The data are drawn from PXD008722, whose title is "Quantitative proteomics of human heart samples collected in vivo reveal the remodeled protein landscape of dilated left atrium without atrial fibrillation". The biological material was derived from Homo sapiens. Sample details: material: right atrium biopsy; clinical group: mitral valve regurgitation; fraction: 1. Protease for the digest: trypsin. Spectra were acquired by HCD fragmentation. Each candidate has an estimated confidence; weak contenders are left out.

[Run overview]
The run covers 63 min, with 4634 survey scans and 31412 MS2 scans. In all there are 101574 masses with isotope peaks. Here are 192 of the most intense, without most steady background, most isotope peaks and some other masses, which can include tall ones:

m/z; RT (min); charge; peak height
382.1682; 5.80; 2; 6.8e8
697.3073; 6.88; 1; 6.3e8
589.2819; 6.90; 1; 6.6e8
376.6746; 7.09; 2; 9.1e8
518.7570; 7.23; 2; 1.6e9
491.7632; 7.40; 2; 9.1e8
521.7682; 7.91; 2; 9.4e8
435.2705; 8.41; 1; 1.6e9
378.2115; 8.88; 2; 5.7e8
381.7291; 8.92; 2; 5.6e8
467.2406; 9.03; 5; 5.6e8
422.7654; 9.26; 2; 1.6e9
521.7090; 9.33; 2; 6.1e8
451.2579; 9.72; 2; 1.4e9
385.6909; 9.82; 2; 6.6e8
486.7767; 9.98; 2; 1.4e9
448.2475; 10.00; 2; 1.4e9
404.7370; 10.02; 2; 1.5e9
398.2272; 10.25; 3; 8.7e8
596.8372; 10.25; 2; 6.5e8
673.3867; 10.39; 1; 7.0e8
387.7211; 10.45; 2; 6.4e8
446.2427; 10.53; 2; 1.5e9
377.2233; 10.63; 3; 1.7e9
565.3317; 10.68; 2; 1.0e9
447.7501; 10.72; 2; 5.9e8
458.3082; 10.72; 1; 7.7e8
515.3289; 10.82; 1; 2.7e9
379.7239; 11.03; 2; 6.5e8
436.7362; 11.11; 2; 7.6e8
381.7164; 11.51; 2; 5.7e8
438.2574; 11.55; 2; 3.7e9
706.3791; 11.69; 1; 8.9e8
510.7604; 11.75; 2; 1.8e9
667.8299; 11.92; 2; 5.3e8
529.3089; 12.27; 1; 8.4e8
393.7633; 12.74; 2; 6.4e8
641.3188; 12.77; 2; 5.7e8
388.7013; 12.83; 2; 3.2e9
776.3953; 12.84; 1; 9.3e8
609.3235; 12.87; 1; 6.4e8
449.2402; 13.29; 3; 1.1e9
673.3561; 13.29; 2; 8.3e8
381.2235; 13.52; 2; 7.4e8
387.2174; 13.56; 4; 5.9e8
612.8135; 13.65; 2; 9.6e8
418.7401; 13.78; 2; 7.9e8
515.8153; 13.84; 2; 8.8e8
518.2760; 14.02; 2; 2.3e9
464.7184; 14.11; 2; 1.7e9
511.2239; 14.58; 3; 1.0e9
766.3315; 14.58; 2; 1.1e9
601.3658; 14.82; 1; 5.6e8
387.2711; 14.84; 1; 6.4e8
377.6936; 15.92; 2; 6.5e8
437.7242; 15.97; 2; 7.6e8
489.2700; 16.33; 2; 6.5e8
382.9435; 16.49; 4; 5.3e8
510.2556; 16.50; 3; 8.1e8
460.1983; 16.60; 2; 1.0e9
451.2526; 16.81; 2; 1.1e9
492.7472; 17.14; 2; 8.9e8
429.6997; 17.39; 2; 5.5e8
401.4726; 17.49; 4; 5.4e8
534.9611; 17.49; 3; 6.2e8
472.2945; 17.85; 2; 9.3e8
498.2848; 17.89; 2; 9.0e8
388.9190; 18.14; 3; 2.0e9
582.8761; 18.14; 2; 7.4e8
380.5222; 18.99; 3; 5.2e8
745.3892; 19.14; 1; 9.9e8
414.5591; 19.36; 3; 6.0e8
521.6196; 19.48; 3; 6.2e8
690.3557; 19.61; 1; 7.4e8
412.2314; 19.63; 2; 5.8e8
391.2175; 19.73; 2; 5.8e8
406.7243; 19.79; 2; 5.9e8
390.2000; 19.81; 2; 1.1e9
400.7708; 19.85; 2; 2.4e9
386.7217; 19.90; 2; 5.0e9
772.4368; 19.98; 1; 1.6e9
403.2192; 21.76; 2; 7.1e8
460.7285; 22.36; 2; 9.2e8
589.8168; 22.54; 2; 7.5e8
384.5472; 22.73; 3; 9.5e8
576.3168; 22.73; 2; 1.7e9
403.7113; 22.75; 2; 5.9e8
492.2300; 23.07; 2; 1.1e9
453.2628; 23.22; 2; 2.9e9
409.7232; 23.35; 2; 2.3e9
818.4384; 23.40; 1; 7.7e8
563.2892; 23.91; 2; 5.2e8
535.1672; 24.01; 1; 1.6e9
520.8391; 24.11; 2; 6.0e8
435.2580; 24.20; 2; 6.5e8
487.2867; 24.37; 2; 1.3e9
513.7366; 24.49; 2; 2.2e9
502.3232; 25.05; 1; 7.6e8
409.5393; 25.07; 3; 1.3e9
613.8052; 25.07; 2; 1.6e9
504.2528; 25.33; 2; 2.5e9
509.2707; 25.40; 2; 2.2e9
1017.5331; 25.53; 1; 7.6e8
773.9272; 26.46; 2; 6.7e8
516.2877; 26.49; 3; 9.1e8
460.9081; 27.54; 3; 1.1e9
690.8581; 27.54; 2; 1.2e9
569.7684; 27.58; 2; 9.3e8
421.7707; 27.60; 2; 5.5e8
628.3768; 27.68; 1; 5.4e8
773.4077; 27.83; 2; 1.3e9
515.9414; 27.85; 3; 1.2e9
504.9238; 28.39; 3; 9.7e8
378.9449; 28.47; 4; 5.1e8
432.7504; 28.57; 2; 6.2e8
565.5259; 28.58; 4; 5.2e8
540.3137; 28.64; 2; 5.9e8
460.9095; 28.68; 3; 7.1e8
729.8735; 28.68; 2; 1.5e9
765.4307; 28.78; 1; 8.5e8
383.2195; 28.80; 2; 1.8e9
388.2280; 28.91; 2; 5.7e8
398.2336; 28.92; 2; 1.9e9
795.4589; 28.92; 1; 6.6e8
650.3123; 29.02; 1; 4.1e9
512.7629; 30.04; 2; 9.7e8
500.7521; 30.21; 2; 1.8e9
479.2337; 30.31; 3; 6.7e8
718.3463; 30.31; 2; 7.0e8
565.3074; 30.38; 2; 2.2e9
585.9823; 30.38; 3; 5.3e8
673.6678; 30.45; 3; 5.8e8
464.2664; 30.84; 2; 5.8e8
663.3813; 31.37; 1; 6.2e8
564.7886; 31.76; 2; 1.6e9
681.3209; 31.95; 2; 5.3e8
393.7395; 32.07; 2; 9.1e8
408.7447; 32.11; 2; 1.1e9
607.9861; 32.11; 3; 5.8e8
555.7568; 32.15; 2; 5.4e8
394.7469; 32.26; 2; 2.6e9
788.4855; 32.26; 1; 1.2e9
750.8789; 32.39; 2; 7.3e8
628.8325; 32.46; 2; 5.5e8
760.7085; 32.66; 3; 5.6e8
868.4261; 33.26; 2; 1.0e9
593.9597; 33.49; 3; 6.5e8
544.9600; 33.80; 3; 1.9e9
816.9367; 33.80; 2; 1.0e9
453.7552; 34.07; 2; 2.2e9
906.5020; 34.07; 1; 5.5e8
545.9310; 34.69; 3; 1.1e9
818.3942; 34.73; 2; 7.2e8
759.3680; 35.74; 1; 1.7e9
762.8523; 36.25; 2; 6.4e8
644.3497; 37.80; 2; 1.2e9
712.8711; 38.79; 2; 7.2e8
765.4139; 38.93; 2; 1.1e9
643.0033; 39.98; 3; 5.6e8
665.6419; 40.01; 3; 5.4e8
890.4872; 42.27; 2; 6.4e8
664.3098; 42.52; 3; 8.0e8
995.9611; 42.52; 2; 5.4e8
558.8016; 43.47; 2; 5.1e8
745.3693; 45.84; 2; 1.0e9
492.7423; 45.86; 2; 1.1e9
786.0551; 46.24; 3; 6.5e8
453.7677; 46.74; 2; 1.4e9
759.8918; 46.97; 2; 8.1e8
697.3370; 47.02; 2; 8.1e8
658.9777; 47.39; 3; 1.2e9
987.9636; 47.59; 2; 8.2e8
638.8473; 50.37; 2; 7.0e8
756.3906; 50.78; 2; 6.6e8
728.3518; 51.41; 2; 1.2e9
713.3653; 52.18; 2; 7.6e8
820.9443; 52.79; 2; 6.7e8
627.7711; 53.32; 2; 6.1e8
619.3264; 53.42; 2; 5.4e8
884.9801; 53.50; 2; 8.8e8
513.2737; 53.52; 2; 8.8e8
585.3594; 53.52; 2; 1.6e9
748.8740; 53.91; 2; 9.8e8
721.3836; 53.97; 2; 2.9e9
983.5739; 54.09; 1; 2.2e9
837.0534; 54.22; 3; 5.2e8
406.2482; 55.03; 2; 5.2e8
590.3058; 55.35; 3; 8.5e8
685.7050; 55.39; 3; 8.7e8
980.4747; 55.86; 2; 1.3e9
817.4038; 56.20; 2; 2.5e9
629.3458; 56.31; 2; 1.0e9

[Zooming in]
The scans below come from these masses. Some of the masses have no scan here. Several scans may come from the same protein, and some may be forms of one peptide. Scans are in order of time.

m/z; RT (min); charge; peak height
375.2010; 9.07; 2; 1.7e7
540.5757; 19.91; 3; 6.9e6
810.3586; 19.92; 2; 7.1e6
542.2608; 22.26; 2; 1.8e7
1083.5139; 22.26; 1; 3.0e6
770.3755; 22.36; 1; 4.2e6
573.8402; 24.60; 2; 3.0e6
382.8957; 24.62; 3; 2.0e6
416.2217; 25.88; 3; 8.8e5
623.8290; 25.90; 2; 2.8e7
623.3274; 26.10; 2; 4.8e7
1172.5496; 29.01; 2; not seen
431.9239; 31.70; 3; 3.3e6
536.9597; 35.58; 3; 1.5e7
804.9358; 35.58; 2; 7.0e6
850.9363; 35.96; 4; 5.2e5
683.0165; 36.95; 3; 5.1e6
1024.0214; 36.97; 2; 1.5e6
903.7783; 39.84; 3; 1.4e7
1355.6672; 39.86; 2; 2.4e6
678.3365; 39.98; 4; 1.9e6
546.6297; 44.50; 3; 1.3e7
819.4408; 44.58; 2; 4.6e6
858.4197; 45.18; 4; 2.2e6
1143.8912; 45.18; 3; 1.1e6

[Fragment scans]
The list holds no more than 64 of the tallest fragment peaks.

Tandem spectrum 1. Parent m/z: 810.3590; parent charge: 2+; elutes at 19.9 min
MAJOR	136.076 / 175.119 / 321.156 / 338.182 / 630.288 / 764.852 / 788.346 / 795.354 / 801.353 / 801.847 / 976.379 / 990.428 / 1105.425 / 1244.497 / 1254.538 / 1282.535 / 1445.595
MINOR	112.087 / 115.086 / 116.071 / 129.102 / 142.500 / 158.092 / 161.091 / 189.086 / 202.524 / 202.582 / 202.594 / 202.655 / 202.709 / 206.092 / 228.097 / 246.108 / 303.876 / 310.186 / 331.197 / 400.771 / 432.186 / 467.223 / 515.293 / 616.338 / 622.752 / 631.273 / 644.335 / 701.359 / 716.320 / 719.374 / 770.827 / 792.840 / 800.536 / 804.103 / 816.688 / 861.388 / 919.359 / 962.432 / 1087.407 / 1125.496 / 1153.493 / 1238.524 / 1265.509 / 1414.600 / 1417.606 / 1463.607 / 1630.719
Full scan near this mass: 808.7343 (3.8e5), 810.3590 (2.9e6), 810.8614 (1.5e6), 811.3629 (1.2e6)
Annotation: imm R-NH3 (112.087), imm Y (136.076), y1-NH3+ (158.092), a2+ (161.091), y1+ (175.119), b2+ (189.086), b3-H2O+ (228.097), b3+ (246.108), y2-NH3+ (321.156), y2+ (338.182), y3+ (467.223), b5+ (515.293), a6+ (616.338), y9-NH3++ (622.752), y4+ (630.288), b6+ (644.335), b7+ (701.359), y11++ (716.320), p-H2O++ (801.353), p-NH3++ (801.847), b8+ (861.388), y6+ (919.359), a9+ (962.432), y7+ (976.379), b9+ (990.428), y8-H2O+ (1087.407), y8+ (1105.425), a10+ (1125.496), b10+ (1153.493), y9-NH3+ (1244.497), a11+ (1254.538), b11-NH3+ (1265.509), b11+ (1282.535), y11-NH3+ (1414.600), a12+ (1417.606), b12+ (1445.595)
Proposed sequence: STGLREGC(cam)EYEYR, firm, 99%
From: Titin (TTN, Q8WZ42)

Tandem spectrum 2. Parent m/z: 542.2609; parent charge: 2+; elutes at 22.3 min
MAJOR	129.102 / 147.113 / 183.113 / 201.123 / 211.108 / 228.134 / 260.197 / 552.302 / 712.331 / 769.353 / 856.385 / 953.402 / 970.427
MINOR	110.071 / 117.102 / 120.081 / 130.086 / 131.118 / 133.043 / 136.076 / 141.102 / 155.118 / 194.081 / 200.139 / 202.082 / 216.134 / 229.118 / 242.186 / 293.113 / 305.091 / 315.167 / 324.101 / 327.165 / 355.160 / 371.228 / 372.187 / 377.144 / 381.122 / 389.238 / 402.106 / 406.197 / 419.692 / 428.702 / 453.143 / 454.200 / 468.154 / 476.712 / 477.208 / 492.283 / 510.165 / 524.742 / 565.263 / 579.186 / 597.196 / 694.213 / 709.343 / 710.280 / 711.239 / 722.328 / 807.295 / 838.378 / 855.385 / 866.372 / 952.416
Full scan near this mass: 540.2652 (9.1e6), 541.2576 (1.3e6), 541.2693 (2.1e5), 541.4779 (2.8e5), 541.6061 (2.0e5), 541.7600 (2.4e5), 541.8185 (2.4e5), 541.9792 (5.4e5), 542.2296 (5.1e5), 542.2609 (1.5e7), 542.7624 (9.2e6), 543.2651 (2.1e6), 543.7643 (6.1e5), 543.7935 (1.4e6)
Annotation: y1-H2O+ (129.102), y1-NH3+ (130.086), imm C(cam) (133.043), imm Y (136.076), y1+ (147.113), a2+ (200.139), int. NS (202.082), b2-NH3+ (211.108), b2+ (228.134), y2-H2O+ (242.186), y2+ (260.197), int. YE (293.113), int. SGC(cam) (305.091), b3+ (315.167), int. C(cam)Y (324.101), b4-NH3+ (355.160), y3-H2O+ (371.228), b4+ (372.187), int. GC(cam)Y (381.122), y3+ (389.238), int. YEL (406.197), y7-H2O++ (419.692), int. C(cam)YE (453.143), int. SGC(cam)Y (468.154), y8-H2O++ (476.712), y8-NH3++ (477.208), int. GC(cam)YE (510.165), y4+ (552.302), y5+ (712.331), y6+ (769.353), b7-NH3+ (807.295), y7-H2O+ (838.378), y7+ (856.385), y8-H2O+ (952.416), y8-NH3+ (953.402), y8+ (970.427)
Proposed sequence: LNSGC(cam)YELK, firm, 99%
From: Titin (TTN, Q8WZ42)

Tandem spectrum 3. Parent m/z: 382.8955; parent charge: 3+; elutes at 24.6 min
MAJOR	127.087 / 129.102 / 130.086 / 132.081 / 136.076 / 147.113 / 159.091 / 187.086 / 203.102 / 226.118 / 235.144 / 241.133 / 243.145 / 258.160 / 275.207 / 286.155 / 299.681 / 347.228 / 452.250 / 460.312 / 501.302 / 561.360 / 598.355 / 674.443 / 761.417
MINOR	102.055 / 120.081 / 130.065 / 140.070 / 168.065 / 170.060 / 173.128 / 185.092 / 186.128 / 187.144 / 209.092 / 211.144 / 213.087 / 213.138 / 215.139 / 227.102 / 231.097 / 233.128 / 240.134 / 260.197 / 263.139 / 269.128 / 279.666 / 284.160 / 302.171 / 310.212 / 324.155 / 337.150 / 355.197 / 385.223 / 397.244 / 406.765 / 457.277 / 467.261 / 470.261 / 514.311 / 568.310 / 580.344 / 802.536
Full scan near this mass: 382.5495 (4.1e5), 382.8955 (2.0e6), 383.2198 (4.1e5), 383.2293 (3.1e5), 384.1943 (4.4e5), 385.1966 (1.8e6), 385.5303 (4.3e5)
Annotation: imm E (102.055), y1-H2O+ (129.102), y1-NH3+ (130.086), y1+ (147.113), a2+ (203.102), b2-H2O+ (213.087), b2+ (231.097), y2+ (260.197), int. TLS-H2O (284.160), int. TLS (302.171), y3+ (347.228), int. NKIT (457.277), y4+ (460.312), y9-H2O++ (514.311), y5+ (561.360), b5-H2O+ (568.310), y6+ (674.443), y7+ (802.536)
Proposed sequence: TENKITLSIK, firm, 99%
From: Titin (TTN, Q8WZ42)
Likely also present: VWVYPPEKK (3+), giving y2+ (275.207), b2+ (286.155), b3+ (385.223), y4+ (501.302), y5+ (598.355), y6+ (761.417)

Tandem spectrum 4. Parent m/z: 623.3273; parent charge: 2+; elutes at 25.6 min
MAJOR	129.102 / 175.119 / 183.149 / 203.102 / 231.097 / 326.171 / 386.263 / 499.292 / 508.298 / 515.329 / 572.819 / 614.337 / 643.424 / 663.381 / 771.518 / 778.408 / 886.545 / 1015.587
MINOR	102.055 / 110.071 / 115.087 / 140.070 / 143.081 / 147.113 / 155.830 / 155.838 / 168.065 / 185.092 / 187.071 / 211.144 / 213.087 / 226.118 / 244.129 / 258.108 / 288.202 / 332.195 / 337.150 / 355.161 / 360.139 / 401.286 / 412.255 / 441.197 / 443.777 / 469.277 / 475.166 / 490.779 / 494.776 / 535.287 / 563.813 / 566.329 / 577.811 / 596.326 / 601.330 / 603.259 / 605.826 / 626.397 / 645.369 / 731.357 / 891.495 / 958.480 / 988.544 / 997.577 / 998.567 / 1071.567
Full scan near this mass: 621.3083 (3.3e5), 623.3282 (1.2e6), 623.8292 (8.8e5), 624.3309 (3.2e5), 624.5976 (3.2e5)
Annotation: a2+ (115.087), y1-H2O+ (129.102), b2+ (143.081), y1+ (147.113), b3+ (258.108), int. DPI (326.171), y7++ (332.195), b4-H2O+ (337.150), b4+ (355.161), y4+ (412.255), int. DPID (441.197), y5+ (469.277), y10++ (494.776), y6+ (566.329), y7+ (663.381), y8+ (778.408), y9+ (891.495), y10+ (988.544)
Proposed sequence: AADPIDPPGPPAK, firm, 99%
From: Titin (TTN, Q8WZ42)

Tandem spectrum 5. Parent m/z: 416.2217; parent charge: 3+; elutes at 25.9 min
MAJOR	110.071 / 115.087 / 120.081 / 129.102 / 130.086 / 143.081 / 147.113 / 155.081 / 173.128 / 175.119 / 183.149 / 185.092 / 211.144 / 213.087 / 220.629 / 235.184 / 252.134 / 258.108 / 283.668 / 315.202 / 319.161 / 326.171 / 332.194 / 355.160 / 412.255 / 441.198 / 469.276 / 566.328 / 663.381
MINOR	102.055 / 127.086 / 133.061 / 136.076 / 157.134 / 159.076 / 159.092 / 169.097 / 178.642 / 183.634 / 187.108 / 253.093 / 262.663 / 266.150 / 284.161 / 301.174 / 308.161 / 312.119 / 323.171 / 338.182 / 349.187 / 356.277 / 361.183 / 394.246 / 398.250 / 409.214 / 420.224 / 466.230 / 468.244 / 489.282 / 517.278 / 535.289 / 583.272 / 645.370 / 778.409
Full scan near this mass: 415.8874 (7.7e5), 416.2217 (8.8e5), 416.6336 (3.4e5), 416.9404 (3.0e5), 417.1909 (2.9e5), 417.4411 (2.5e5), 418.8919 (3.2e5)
Annotation: a2+ (115.087), int. PG-CO (127.086), y1-H2O+ (129.102), y1-NH3+ (130.086), b2+ (143.081), y1+ (147.113), int. PG (155.081), int. PA (169.097), int. PI-CO (183.149), int. DP-CO (185.092), int. PI (211.144), int. DP (213.087), int. PPG (252.134), b3+ (258.108), int. PPA (266.150), y6++ (283.668), y3+ (315.202), int. GPPA (323.171), int. DPI (326.171), y7++ (332.194), int. PPGP (349.187), b4+ (355.160), y4-H2O+ (394.246), y4+ (412.255), int. PGPPA (420.224), int. DPID (441.198), b5+ (468.244), y5+ (469.276), int. PPGPPA (517.278), y6+ (566.328), b6+ (583.272), y7+ (663.381), y8+ (778.409)
Proposed sequence: AADPIDPPGPPAK with an M+1 precursor, firm, 99%
From: Titin (TTN, Q8WZ42)

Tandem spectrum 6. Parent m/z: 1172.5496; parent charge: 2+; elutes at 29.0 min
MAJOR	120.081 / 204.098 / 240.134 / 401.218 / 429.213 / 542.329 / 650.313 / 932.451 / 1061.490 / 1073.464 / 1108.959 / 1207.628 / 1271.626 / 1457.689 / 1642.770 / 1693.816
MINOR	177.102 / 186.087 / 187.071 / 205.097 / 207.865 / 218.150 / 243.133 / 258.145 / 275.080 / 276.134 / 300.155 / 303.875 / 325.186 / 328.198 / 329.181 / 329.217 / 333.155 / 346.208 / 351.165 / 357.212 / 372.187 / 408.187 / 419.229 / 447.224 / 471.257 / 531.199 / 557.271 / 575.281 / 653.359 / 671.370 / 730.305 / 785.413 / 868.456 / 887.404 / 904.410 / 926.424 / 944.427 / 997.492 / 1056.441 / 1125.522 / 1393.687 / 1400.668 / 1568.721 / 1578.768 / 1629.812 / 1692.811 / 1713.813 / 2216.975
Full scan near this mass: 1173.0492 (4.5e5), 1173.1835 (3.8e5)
Annotation: int. GQ (186.087), int. GE (187.071), y2+ (218.150), b3-H2O+ (240.134), int. IE (243.133), b3+ (258.145), int. NC(cam) (275.080), int. PVQ (325.186), y3-H2O+ (328.198), y3-NH3+ (329.181), a4+ (329.217), y3+ (346.208), b4+ (357.212), int. SAVN (372.187), b5+ (471.257), y5+ (542.329), y6-H2O+ (653.359), y6+ (671.370), int. PIEM(ox)NE (730.305), y7+ (785.413), y8-CH4SO+ (868.456), b9+ (887.404), y8+ (932.451), b10+ (944.427), y9-CH4SO+ (997.492), b11-NH3+ (1056.441), y9+ (1061.490), b11+ (1073.464), y11-CH4SO+ (1207.628), y11+ (1271.626), y13-CH4SO+ (1393.687), y12+ (1400.668), y13+ (1457.689), y14-NH3+ (1568.721), y15-CH4SO+ (1578.768), y15+ (1642.770), y16+ (1713.813)
Proposed sequence: VSAVNC(cam)AGQGEPIEM(ox)NEPVQAK, firm, 99%
From: Titin (TTN, Q8WZ42)

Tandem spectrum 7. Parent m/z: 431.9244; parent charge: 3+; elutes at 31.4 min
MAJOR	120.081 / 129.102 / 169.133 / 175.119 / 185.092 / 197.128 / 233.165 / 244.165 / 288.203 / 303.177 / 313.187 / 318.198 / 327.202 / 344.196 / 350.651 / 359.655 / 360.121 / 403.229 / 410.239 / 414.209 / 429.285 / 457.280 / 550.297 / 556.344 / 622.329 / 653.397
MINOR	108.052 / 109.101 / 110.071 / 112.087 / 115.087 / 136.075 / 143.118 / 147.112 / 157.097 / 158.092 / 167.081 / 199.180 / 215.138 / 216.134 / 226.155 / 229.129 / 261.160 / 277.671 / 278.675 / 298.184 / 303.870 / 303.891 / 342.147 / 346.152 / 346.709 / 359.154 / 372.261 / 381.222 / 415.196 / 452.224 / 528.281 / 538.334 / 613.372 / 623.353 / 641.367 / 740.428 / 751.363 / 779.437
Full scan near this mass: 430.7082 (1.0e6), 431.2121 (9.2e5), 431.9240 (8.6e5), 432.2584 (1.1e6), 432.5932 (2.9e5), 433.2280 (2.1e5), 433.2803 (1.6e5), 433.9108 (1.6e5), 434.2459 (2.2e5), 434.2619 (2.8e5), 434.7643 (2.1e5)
Annotation: imm F (120.081), y1-H2O+ (129.102), y1+ (147.112), int. PS-CO (157.097), int. PS-H2O (167.081), a2+ (169.133), int. PS (185.092), b2+ (197.128), int. SK (216.134), y2-H2O+ (226.155), int. FL-CO (233.165), y2+ (244.165), int. FL (261.160), y5++ (278.675), int. PSK (313.187), y6-H2O++ (318.198), y6++ (327.202), b3+ (344.196), y3+ (372.261), y8-H2O++ (410.239), a4+ (429.285), b4+ (457.280), y5-H2O+ (538.334), y5+ (556.344), a6+ (613.372), b6-H2O+ (623.353), b6+ (641.367), y6+ (653.397), y7+ (740.428)
Proposed sequence: PVFLPSPPSKPK, firm, 99%
From: Titin (TTN, Q8WZ42)

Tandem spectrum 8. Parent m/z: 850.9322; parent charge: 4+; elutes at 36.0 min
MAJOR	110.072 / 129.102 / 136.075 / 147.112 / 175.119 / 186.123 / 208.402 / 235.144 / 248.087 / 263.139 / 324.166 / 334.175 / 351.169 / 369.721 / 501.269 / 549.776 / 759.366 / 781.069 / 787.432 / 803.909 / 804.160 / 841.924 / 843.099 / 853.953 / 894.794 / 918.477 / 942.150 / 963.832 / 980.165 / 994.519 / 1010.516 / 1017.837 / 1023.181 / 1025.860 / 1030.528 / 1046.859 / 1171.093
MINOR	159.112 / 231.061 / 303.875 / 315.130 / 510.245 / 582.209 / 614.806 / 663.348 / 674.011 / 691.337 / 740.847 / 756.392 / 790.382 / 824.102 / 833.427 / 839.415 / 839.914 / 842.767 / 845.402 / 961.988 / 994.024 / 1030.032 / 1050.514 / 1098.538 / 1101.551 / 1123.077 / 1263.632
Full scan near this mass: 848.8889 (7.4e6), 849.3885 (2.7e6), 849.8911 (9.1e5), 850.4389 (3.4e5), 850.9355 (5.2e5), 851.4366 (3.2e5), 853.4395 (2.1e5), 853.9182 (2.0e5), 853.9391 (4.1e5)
Annotation: imm H (110.072), imm Y (136.075), y1+ (175.119), int. GK (186.123), a2+ (235.144), b2+ (263.139), int. AEN (315.130), b3+ (334.175), y6++ (369.721), y9++ (549.776), y18+++ (674.011), b14++ (691.337), y21+++ (781.069), y23+++ (842.767), y23+++ iso1 (843.099), b25+++ (845.402), y15++ (853.953), y25+++ (894.794), y16++ (918.477), y27+++ (942.150), y17++ (961.988), y28+++ (980.165), y18++ (1010.516), y29+++ (1023.181), y30+++ (1046.859), y9+ (1098.538), y21++ (1171.093), y23++ (1263.632)
Proposed sequence: VYAENAAGVGKPSHPSEPVLAIDAC(cam)EPPRNVR, good, 90%
From: Titin (TTN, Q8WZ42)

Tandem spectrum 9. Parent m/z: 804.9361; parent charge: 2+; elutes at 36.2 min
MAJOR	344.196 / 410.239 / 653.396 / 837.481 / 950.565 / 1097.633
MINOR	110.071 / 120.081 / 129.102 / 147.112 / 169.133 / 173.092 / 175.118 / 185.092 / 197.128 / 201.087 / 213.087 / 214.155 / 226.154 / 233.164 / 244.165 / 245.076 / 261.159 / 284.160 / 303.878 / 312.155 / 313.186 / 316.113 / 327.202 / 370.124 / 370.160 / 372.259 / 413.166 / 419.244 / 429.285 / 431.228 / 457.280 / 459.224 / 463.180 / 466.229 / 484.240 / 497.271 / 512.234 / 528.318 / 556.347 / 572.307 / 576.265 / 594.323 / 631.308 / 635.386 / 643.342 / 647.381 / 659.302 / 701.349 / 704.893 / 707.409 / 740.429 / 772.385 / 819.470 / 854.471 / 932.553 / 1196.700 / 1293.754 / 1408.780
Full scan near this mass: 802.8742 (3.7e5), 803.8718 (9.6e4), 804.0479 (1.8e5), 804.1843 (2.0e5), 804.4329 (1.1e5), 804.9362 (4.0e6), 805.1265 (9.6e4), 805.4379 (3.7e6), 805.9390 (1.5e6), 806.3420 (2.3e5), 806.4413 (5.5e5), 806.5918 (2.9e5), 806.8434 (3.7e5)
Compared with scan 7, the neutral mass is about 315.11 Da heavier. Shared peaks include that scan's y1+, y2+, y3+, y5+, y6+ and y7+. Shifted by that mass: scan 7's b2+ to 512.234 (b5+ here), b3+ to 659.302 (b6+ here), b4+ to 772.385 (b7+ here).
Annotation: imm F (120.081), y1-H2O+ (129.102), y1+ (147.112), int. PV-CO (169.133), a2+ (173.092), int. PS (185.092), int. PV (197.128), b2+ (201.087), int. DP (213.087), y2-H2O+ (226.154), int. FL-CO (233.164), y2+ (244.165), int. ED (245.076), int. FL (261.159), int. DPV (312.155), int. PSK (313.186), b3+ (316.113), int. PVF (344.196), y3+ (372.259), y8-H2O++ (410.239), b4+ (413.166), y8++ (419.244), int. PVFL (457.280), int. DPVF (459.224), int. PSPPS (466.229), a5+ (484.240), b5+ (512.234), y5+ (556.347), int. PSPPSK (594.323), a6+ (631.308), y6-H2O+ (635.386), y12++ (647.381), y6+ (653.396), b6+ (659.302), y13++ (704.893), y7+ (740.429), b7+ (772.385), y8-H2O+ (819.470), y8+ (837.481), y9-H2O+ (932.553), y9+ (950.565), y10+ (1097.633), y11+ (1196.700), y12+ (1293.754), y13+ (1408.780)
Proposed sequence: AEDPVFLPSPPSKPK, firm, 99%
From: Titin (TTN, Q8WZ42)

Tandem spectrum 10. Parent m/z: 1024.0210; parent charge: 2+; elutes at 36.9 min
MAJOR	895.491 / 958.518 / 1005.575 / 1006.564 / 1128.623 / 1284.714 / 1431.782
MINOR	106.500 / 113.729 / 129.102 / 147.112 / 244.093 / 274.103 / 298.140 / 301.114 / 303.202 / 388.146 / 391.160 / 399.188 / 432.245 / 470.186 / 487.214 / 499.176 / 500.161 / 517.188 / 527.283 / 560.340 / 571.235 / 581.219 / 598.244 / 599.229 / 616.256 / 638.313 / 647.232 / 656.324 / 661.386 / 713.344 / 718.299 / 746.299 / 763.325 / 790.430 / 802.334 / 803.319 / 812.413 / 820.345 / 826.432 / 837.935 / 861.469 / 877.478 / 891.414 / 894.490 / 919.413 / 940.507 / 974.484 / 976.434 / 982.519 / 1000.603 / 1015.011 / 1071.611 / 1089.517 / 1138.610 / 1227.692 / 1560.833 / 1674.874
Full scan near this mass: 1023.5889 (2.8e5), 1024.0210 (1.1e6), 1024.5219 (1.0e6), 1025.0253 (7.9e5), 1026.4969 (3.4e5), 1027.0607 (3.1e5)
Annotation: y1-H2O+ (129.102), y1+ (147.112), int. EN (244.093), int. SGE (274.103), int. PAE (298.140), int. GEN (301.114), y3+ (303.202), int. SGEN (388.146), int. NEF (391.160), int. PAET (399.188), y4+ (432.245), b5-NH3+ (470.186), b5+ (487.214), int. PAETK (527.283), y5+ (560.340), b6-H2O+ (598.244), b6-NH3+ (599.229), b6+ (616.256), int. PAETKE (656.324), y6+ (661.386), b7-NH3+ (746.299), b7+ (763.325), y7+ (790.430), b8-H2O+ (802.334), b8-NH3+ (803.319), b8+ (820.345), y16++ (837.935), y8+ (861.469), a9+ (891.414), b9+ (919.413), y9-H2O+ (940.507), y9+ (958.518), y19++ (974.484), b10+ (976.434), p-H2O++ (1015.011), y10+ (1071.611), b11+ (1089.517), y11+ (1128.623), y12+ (1227.692), y13+ (1284.714), y14+ (1431.782), y15+ (1560.833), y16+ (1674.874)
Proposed sequence: VSGENEFGVGIPAETKEGVK, firm, 99%
From: Titin (TTN, Q8WZ42)

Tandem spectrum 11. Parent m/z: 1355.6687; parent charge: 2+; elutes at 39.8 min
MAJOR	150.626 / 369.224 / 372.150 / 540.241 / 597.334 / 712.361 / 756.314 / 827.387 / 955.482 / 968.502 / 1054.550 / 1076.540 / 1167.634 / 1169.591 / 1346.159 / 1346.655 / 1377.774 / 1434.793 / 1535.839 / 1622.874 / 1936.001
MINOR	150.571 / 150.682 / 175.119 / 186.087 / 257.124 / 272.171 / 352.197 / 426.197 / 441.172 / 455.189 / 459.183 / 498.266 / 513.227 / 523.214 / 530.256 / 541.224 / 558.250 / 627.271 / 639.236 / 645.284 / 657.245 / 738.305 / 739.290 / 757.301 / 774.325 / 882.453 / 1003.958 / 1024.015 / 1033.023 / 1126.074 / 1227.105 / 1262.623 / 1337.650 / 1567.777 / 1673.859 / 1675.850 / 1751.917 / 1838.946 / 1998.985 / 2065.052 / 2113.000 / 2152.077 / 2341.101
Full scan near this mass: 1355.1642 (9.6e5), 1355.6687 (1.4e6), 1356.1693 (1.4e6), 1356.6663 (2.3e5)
Annotation: y1+ (175.119), b2+ (186.087), b3+ (257.124), y2+ (272.171), y3-NH3+ (352.197), y3+ (369.224), b4+ (372.150), b5-H2O+ (441.172), b5+ (459.183), y4+ (498.266), a6+ (530.256), b6-H2O+ (540.241), b6-NH3+ (541.224), b6+ (558.250), y5+ (597.334), b7-H2O+ (627.271), b7+ (645.284), y6+ (712.361), b8-H2O+ (756.314), b8-NH3+ (757.301), b8+ (774.325), y7+ (827.387), y8+ (955.482), y18++ (968.502), y19-H2O++ (1024.015), y19++ (1033.023), y9+ (1054.550), y20++ (1076.540), y21++ (1126.074), y10+ (1167.634), y22++ (1169.591), y23++ (1227.105), y24++ (1262.623), p-H2O++ (1346.159), p-NH3++ (1346.655), y12+ (1377.774), y13+ (1434.793), y14+ (1535.839), y15+ (1622.874), y16+ (1751.917), y17+ (1838.946), y18+ (1936.001), y19+ (2065.052), b21+ (2113.000), y20+ (2152.077), b23+ (2341.101)
Proposed sequence: NAADSVSEPSESTGPIIVKDDVEPPR with an M+1 precursor, firm, 99%
From: Titin (TTN, Q8WZ42)

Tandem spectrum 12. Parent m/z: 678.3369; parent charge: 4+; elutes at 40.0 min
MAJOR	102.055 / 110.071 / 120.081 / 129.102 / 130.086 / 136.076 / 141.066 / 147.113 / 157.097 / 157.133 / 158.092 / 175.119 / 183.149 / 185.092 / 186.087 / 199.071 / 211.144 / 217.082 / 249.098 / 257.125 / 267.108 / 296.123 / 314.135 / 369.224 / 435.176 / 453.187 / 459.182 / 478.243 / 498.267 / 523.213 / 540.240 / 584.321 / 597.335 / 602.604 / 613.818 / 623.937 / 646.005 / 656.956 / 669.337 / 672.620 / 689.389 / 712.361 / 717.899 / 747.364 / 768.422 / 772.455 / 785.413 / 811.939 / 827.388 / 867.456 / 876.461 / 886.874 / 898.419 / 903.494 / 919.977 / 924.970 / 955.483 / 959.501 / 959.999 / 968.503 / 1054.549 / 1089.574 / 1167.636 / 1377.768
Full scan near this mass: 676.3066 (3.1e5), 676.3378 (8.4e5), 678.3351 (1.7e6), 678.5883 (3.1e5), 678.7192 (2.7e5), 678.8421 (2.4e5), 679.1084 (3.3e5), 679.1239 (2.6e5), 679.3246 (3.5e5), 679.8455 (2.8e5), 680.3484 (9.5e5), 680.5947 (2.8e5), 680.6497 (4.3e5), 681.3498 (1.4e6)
Annotation: imm E (102.055), int. PS-CO (157.097), a2+ (158.092), y1+ (175.119), int. PI-CO (183.149), int. PS (185.092), b2+ (186.087), int. SE-H2O (199.071), int. PI (211.144), int. SE (217.082), b3+ (257.125), int. SEP-H2O (296.123), int. SEP (314.135), y3+ (369.224), b5+ (459.182), y8++ (478.243), y4+ (498.267), b6-H2O+ (540.240), y10++ (584.321), y5+ (597.335), y18+++ (646.005), y12++ (689.389), y6+ (712.361), y13++ (717.899), y14++ (768.422), y15++ (811.939), y7+ (827.388), y16-H2O++ (867.456), y16++ (876.461), y17++ (919.977), y8+ (955.483), y18-H2O++ (959.501), y18-NH3++ (959.999), y18++ (968.503), y9+ (1054.549), y10+ (1167.636), y12+ (1377.768)
Proposed sequence: NAADSVSEPSESTGPIIVKDDVEPPR with an M+1 precursor, firm, 99%
From: Titin (TTN, Q8WZ42)

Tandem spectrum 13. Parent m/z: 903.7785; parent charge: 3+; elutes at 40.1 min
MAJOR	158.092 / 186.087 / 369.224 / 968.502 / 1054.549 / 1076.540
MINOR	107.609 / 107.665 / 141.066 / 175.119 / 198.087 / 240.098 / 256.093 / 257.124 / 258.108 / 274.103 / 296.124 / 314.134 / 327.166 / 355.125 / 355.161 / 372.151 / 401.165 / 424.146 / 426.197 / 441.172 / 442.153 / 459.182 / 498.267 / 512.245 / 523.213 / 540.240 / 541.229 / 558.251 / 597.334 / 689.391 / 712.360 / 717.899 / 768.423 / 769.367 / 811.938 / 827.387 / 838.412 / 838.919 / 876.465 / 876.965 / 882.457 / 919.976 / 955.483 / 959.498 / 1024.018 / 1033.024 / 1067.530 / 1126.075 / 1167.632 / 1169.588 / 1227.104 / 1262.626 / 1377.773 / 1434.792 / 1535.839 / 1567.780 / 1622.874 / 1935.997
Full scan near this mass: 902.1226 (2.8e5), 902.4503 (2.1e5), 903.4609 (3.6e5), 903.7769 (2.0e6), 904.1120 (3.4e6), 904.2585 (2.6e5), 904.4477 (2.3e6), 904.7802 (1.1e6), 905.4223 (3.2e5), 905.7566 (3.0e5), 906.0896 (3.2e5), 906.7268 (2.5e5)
Annotation: a2+ (158.092), y1+ (175.119), b2+ (186.087), b3-NH3+ (240.098), int. ADS-H2O (256.093), b3+ (257.124), int. AAD (258.108), int. ADS (274.103), int. SEP-H2O (296.124), int. SEP (314.134), b4-NH3+ (355.125), y3+ (369.224), b4+ (372.151), int. SEPS (401.165), b5-H2O+ (441.172), b5-NH3+ (442.153), b5+ (459.182), y4+ (498.267), b6-H2O+ (540.240), b6-NH3+ (541.229), b6+ (558.251), y5+ (597.334), y12++ (689.391), y6+ (712.360), y13++ (717.899), y14++ (768.423), y15++ (811.938), y7+ (827.387), y16++ (876.465), y16++ iso1 (876.965), y17++ (919.976), y8+ (955.483), y18-H2O++ (959.498), y18++ (968.502), y19-H2O++ (1024.018), y19++ (1033.024), y9+ (1054.549), y20-H2O++ (1067.530), y20++ (1076.540), y21++ (1126.075), y10+ (1167.632), y22++ (1169.588), y23++ (1227.104), y24++ (1262.626), y12+ (1377.773), y13+ (1434.792), y14+ (1535.839), y15+ (1622.874), y18+ (1935.997)
Proposed sequence: NAADSVSEPSESTGPIIVKDDVEPPR, firm, 99%
From: Titin (TTN, Q8WZ42)

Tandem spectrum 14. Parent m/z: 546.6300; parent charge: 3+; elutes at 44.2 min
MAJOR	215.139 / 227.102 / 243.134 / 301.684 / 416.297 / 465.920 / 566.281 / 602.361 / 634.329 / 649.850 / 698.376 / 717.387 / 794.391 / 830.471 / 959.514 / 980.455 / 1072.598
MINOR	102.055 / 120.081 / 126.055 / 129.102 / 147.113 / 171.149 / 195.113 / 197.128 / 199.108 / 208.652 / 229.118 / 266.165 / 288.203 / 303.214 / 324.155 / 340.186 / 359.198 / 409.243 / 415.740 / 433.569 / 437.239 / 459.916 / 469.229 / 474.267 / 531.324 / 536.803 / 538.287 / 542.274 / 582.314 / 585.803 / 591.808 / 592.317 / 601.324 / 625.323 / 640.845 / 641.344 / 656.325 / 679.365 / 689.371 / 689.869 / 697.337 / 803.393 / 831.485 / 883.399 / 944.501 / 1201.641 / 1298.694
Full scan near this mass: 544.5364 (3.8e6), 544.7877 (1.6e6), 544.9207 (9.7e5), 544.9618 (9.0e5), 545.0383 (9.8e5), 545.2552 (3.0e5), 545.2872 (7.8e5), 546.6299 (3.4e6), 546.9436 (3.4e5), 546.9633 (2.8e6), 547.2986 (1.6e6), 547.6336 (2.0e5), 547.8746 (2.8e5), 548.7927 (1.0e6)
Annotation: imm E (102.055), y1-H2O+ (129.102), y1+ (147.113), int. PP (195.113), int. EP-CO (199.108), y3++ (208.652), a2+ (215.139), int. EP (227.102), int. LD (229.118), b2+ (243.134), y4++ (266.165), y5++ (301.684), y2+ (303.214), int. EPP (324.155), b3+ (340.186), y6++ (359.198), a4+ (409.243), y7++ (415.740), y3+ (416.297), y11+++ (433.569), b4+ (437.239), y12+++ (465.920), int. PEIE (469.229), y4+ (531.324), y9++ (536.803), a5+ (538.287), b5+ (566.281), int. PEIEL (582.314), y10-H2O++ (592.317), y10++ (601.324), y5+ (602.361), y11-H2O++ (640.845), y11-H2O++ iso1 (641.344), y11++ (649.850), b6+ (679.365), y12-H2O++ (689.371), y12-NH3++ (689.869), int. PEIELD (697.337), y12++ (698.376), y6+ (717.387), y7+ (830.471), y8+ (959.514), y9+ (1072.598), y10+ (1201.641), y11+ (1298.694)
Proposed sequence: IEPPEIELDADLRK, firm, 99%
From: Titin (TTN, Q8WZ42)

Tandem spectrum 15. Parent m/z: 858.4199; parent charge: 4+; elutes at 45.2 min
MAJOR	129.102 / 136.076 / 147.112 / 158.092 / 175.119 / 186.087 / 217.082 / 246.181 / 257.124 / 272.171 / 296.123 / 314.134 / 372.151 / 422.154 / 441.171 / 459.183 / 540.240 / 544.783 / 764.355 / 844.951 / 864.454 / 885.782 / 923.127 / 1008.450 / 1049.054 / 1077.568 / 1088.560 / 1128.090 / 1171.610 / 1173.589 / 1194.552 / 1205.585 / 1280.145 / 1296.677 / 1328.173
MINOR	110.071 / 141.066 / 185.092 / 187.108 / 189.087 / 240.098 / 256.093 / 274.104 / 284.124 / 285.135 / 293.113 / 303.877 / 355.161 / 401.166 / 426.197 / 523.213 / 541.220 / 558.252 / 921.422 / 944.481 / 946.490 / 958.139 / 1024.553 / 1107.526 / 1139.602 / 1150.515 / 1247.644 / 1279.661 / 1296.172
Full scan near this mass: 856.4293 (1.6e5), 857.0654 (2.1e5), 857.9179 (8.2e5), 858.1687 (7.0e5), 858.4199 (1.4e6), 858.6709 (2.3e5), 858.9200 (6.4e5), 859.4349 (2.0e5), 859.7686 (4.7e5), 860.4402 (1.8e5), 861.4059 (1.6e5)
Annotation: y1-H2O+ (129.102), y1+ (147.112), a2+ (158.092), int. PS (185.092), b2+ (186.087), int. SV (187.108), int. ST (189.087), int. SE (217.082), b3-NH3+ (240.098), y2+ (246.181), int. ADS-H2O (256.093), b3+ (257.124), int. ADS (274.104), int. SEP-H2O (296.123), int. SEP (314.134), b4+ (372.151), int. SEPS (401.166), b5-H2O+ (441.171), b5+ (459.183), b6-H2O+ (540.240), b6-NH3+ (541.220), y9++ (544.783), b6+ (558.252), y24+++ (885.782), y18++ (1049.054), y19++ (1077.568), y9+ (1088.560), y20++ (1128.090), y21-CH4SO++ (1139.602), y21++ (1171.610), y24-CH4SO++ (1296.172), y24-CH4SO++ iso1 (1296.677), y24++ (1328.173)
Proposed sequence: NAADSVSEPSESTGPIIVKDDVEPPRVM(ox)MDVK with an M+2 precursor, tentative, 50%; else NAADSVSEPSESTGPIIVKDDVEPPRVMM(ox)DVK with an M+2 precursor, speculative, 35%
From: Titin (TTN, Q8WZ42)

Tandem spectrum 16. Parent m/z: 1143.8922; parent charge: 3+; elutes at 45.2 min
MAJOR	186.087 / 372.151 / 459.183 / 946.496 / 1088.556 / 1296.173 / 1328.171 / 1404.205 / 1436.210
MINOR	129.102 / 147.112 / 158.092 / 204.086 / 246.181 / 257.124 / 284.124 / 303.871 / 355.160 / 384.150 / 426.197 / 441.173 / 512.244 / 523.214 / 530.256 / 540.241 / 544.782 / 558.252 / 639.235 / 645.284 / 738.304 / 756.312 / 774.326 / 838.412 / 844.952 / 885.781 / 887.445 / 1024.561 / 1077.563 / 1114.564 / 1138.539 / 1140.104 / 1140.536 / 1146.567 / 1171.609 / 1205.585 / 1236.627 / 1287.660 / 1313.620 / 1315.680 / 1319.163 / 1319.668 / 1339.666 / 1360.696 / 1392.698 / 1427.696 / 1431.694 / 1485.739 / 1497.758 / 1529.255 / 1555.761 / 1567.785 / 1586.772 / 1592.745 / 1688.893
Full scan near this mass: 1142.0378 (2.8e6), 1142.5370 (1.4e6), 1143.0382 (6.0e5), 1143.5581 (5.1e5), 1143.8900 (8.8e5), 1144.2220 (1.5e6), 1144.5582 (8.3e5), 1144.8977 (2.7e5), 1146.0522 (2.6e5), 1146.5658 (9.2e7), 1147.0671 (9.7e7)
Annotation: y1-H2O+ (129.102), y1+ (147.112), a2+ (158.092), b2+ (186.087), y2+ (246.181), b3+ (257.124), b4+ (372.151), b5-H2O+ (441.173), b5+ (459.183), a6+ (530.256), b6-H2O+ (540.241), y9++ (544.782), b6+ (558.252), b7+ (645.284), b8-H2O+ (756.312), b8+ (774.326), y15++ (887.445), y9-CH4SO+ (1024.561), y19++ (1077.563), y9+ (1088.556), y21++ (1171.609), y24-CH4SO++ (1296.173), y24-H2O++ (1319.163), y24-NH3++ (1319.668), y24++ (1328.171), y25-CH4SO++ (1360.696), y25++ (1392.698), y26-CH4SO++ (1404.205), y26-NH3++ (1427.696), y12+ (1431.694), y26++ (1436.210), y27++ (1485.739), y28++ (1529.255), y29++ (1586.772)
Proposed sequence: NAADSVSEPSESTGPIIVKDDVEPPRVMM(ox)DVK with an M+1 precursor, tentative, 45%; else NAADSVSEPSESTGPIIVKDDVEPPRVM(ox)MDVK with an M+1 precursor, tentative, 40%
From: Titin (TTN, Q8WZ42)

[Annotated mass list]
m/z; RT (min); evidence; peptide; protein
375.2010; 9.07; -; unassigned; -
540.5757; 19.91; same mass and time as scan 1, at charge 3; STGLREGC(cam)EYEYR; TTN
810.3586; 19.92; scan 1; STGLREGC(cam)EYEYR; TTN
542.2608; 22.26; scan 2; LNSGC(cam)YELK; TTN
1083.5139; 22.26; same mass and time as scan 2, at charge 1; LNSGC(cam)YELK; TTN
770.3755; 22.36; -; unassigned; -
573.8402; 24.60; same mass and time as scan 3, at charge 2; TENKITLSIK; TTN
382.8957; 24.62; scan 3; TENKITLSIK; TTN
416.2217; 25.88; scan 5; AADPIDPPGPPAK with an M+1 precursor; TTN
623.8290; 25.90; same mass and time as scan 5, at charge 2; AADPIDPPGPPAK with an M+1 precursor; TTN
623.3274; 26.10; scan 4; AADPIDPPGPPAK; TTN
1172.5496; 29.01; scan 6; VSAVNC(cam)AGQGEPIEM(ox)NEPVQAK; TTN
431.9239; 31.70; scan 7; PVFLPSPPSKPK; TTN
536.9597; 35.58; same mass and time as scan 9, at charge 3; AEDPVFLPSPPSKPK; TTN
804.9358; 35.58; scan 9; AEDPVFLPSPPSKPK; TTN
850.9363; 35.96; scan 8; VYAENAAGVGKPSHPSEPVLAIDAC(cam)EPPRNVR; TTN
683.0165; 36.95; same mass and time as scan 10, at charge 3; VSGENEFGVGIPAETKEGVK; TTN
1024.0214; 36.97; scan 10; VSGENEFGVGIPAETKEGVK; TTN
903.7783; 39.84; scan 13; NAADSVSEPSESTGPIIVKDDVEPPR; TTN
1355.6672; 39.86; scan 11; NAADSVSEPSESTGPIIVKDDVEPPR with an M+1 precursor; TTN
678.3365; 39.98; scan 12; NAADSVSEPSESTGPIIVKDDVEPPR with an M+1 precursor; TTN
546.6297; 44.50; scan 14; IEPPEIELDADLRK; TTN
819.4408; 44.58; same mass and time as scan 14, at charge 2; IEPPEIELDADLRK; TTN
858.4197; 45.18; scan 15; NAADSVSEPSESTGPIIVKDDVEPPRVM(ox)MDVK with an M+2 precursor (site uncertain); TTN
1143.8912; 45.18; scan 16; NAADSVSEPSESTGPIIVKDDVEPPRVMM(ox)DVK with an M+1 precursor (site uncertain); TTN

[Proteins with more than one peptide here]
- Scans 1, 2, 3, 4, 5, 6, 7, 8, 9, 10, 11, 12, 13, 14, 15 and 16: 12 peptides of Titin (TTN, Q8WZ42). These scans cover residues 26029-26042, 26690-26721, 26971-26983, 27004-27018, 27278-27297, 27671-27702, 27865-27873, 28087-28099, 28169-28190 and 28542-28551 of its 34350 residues.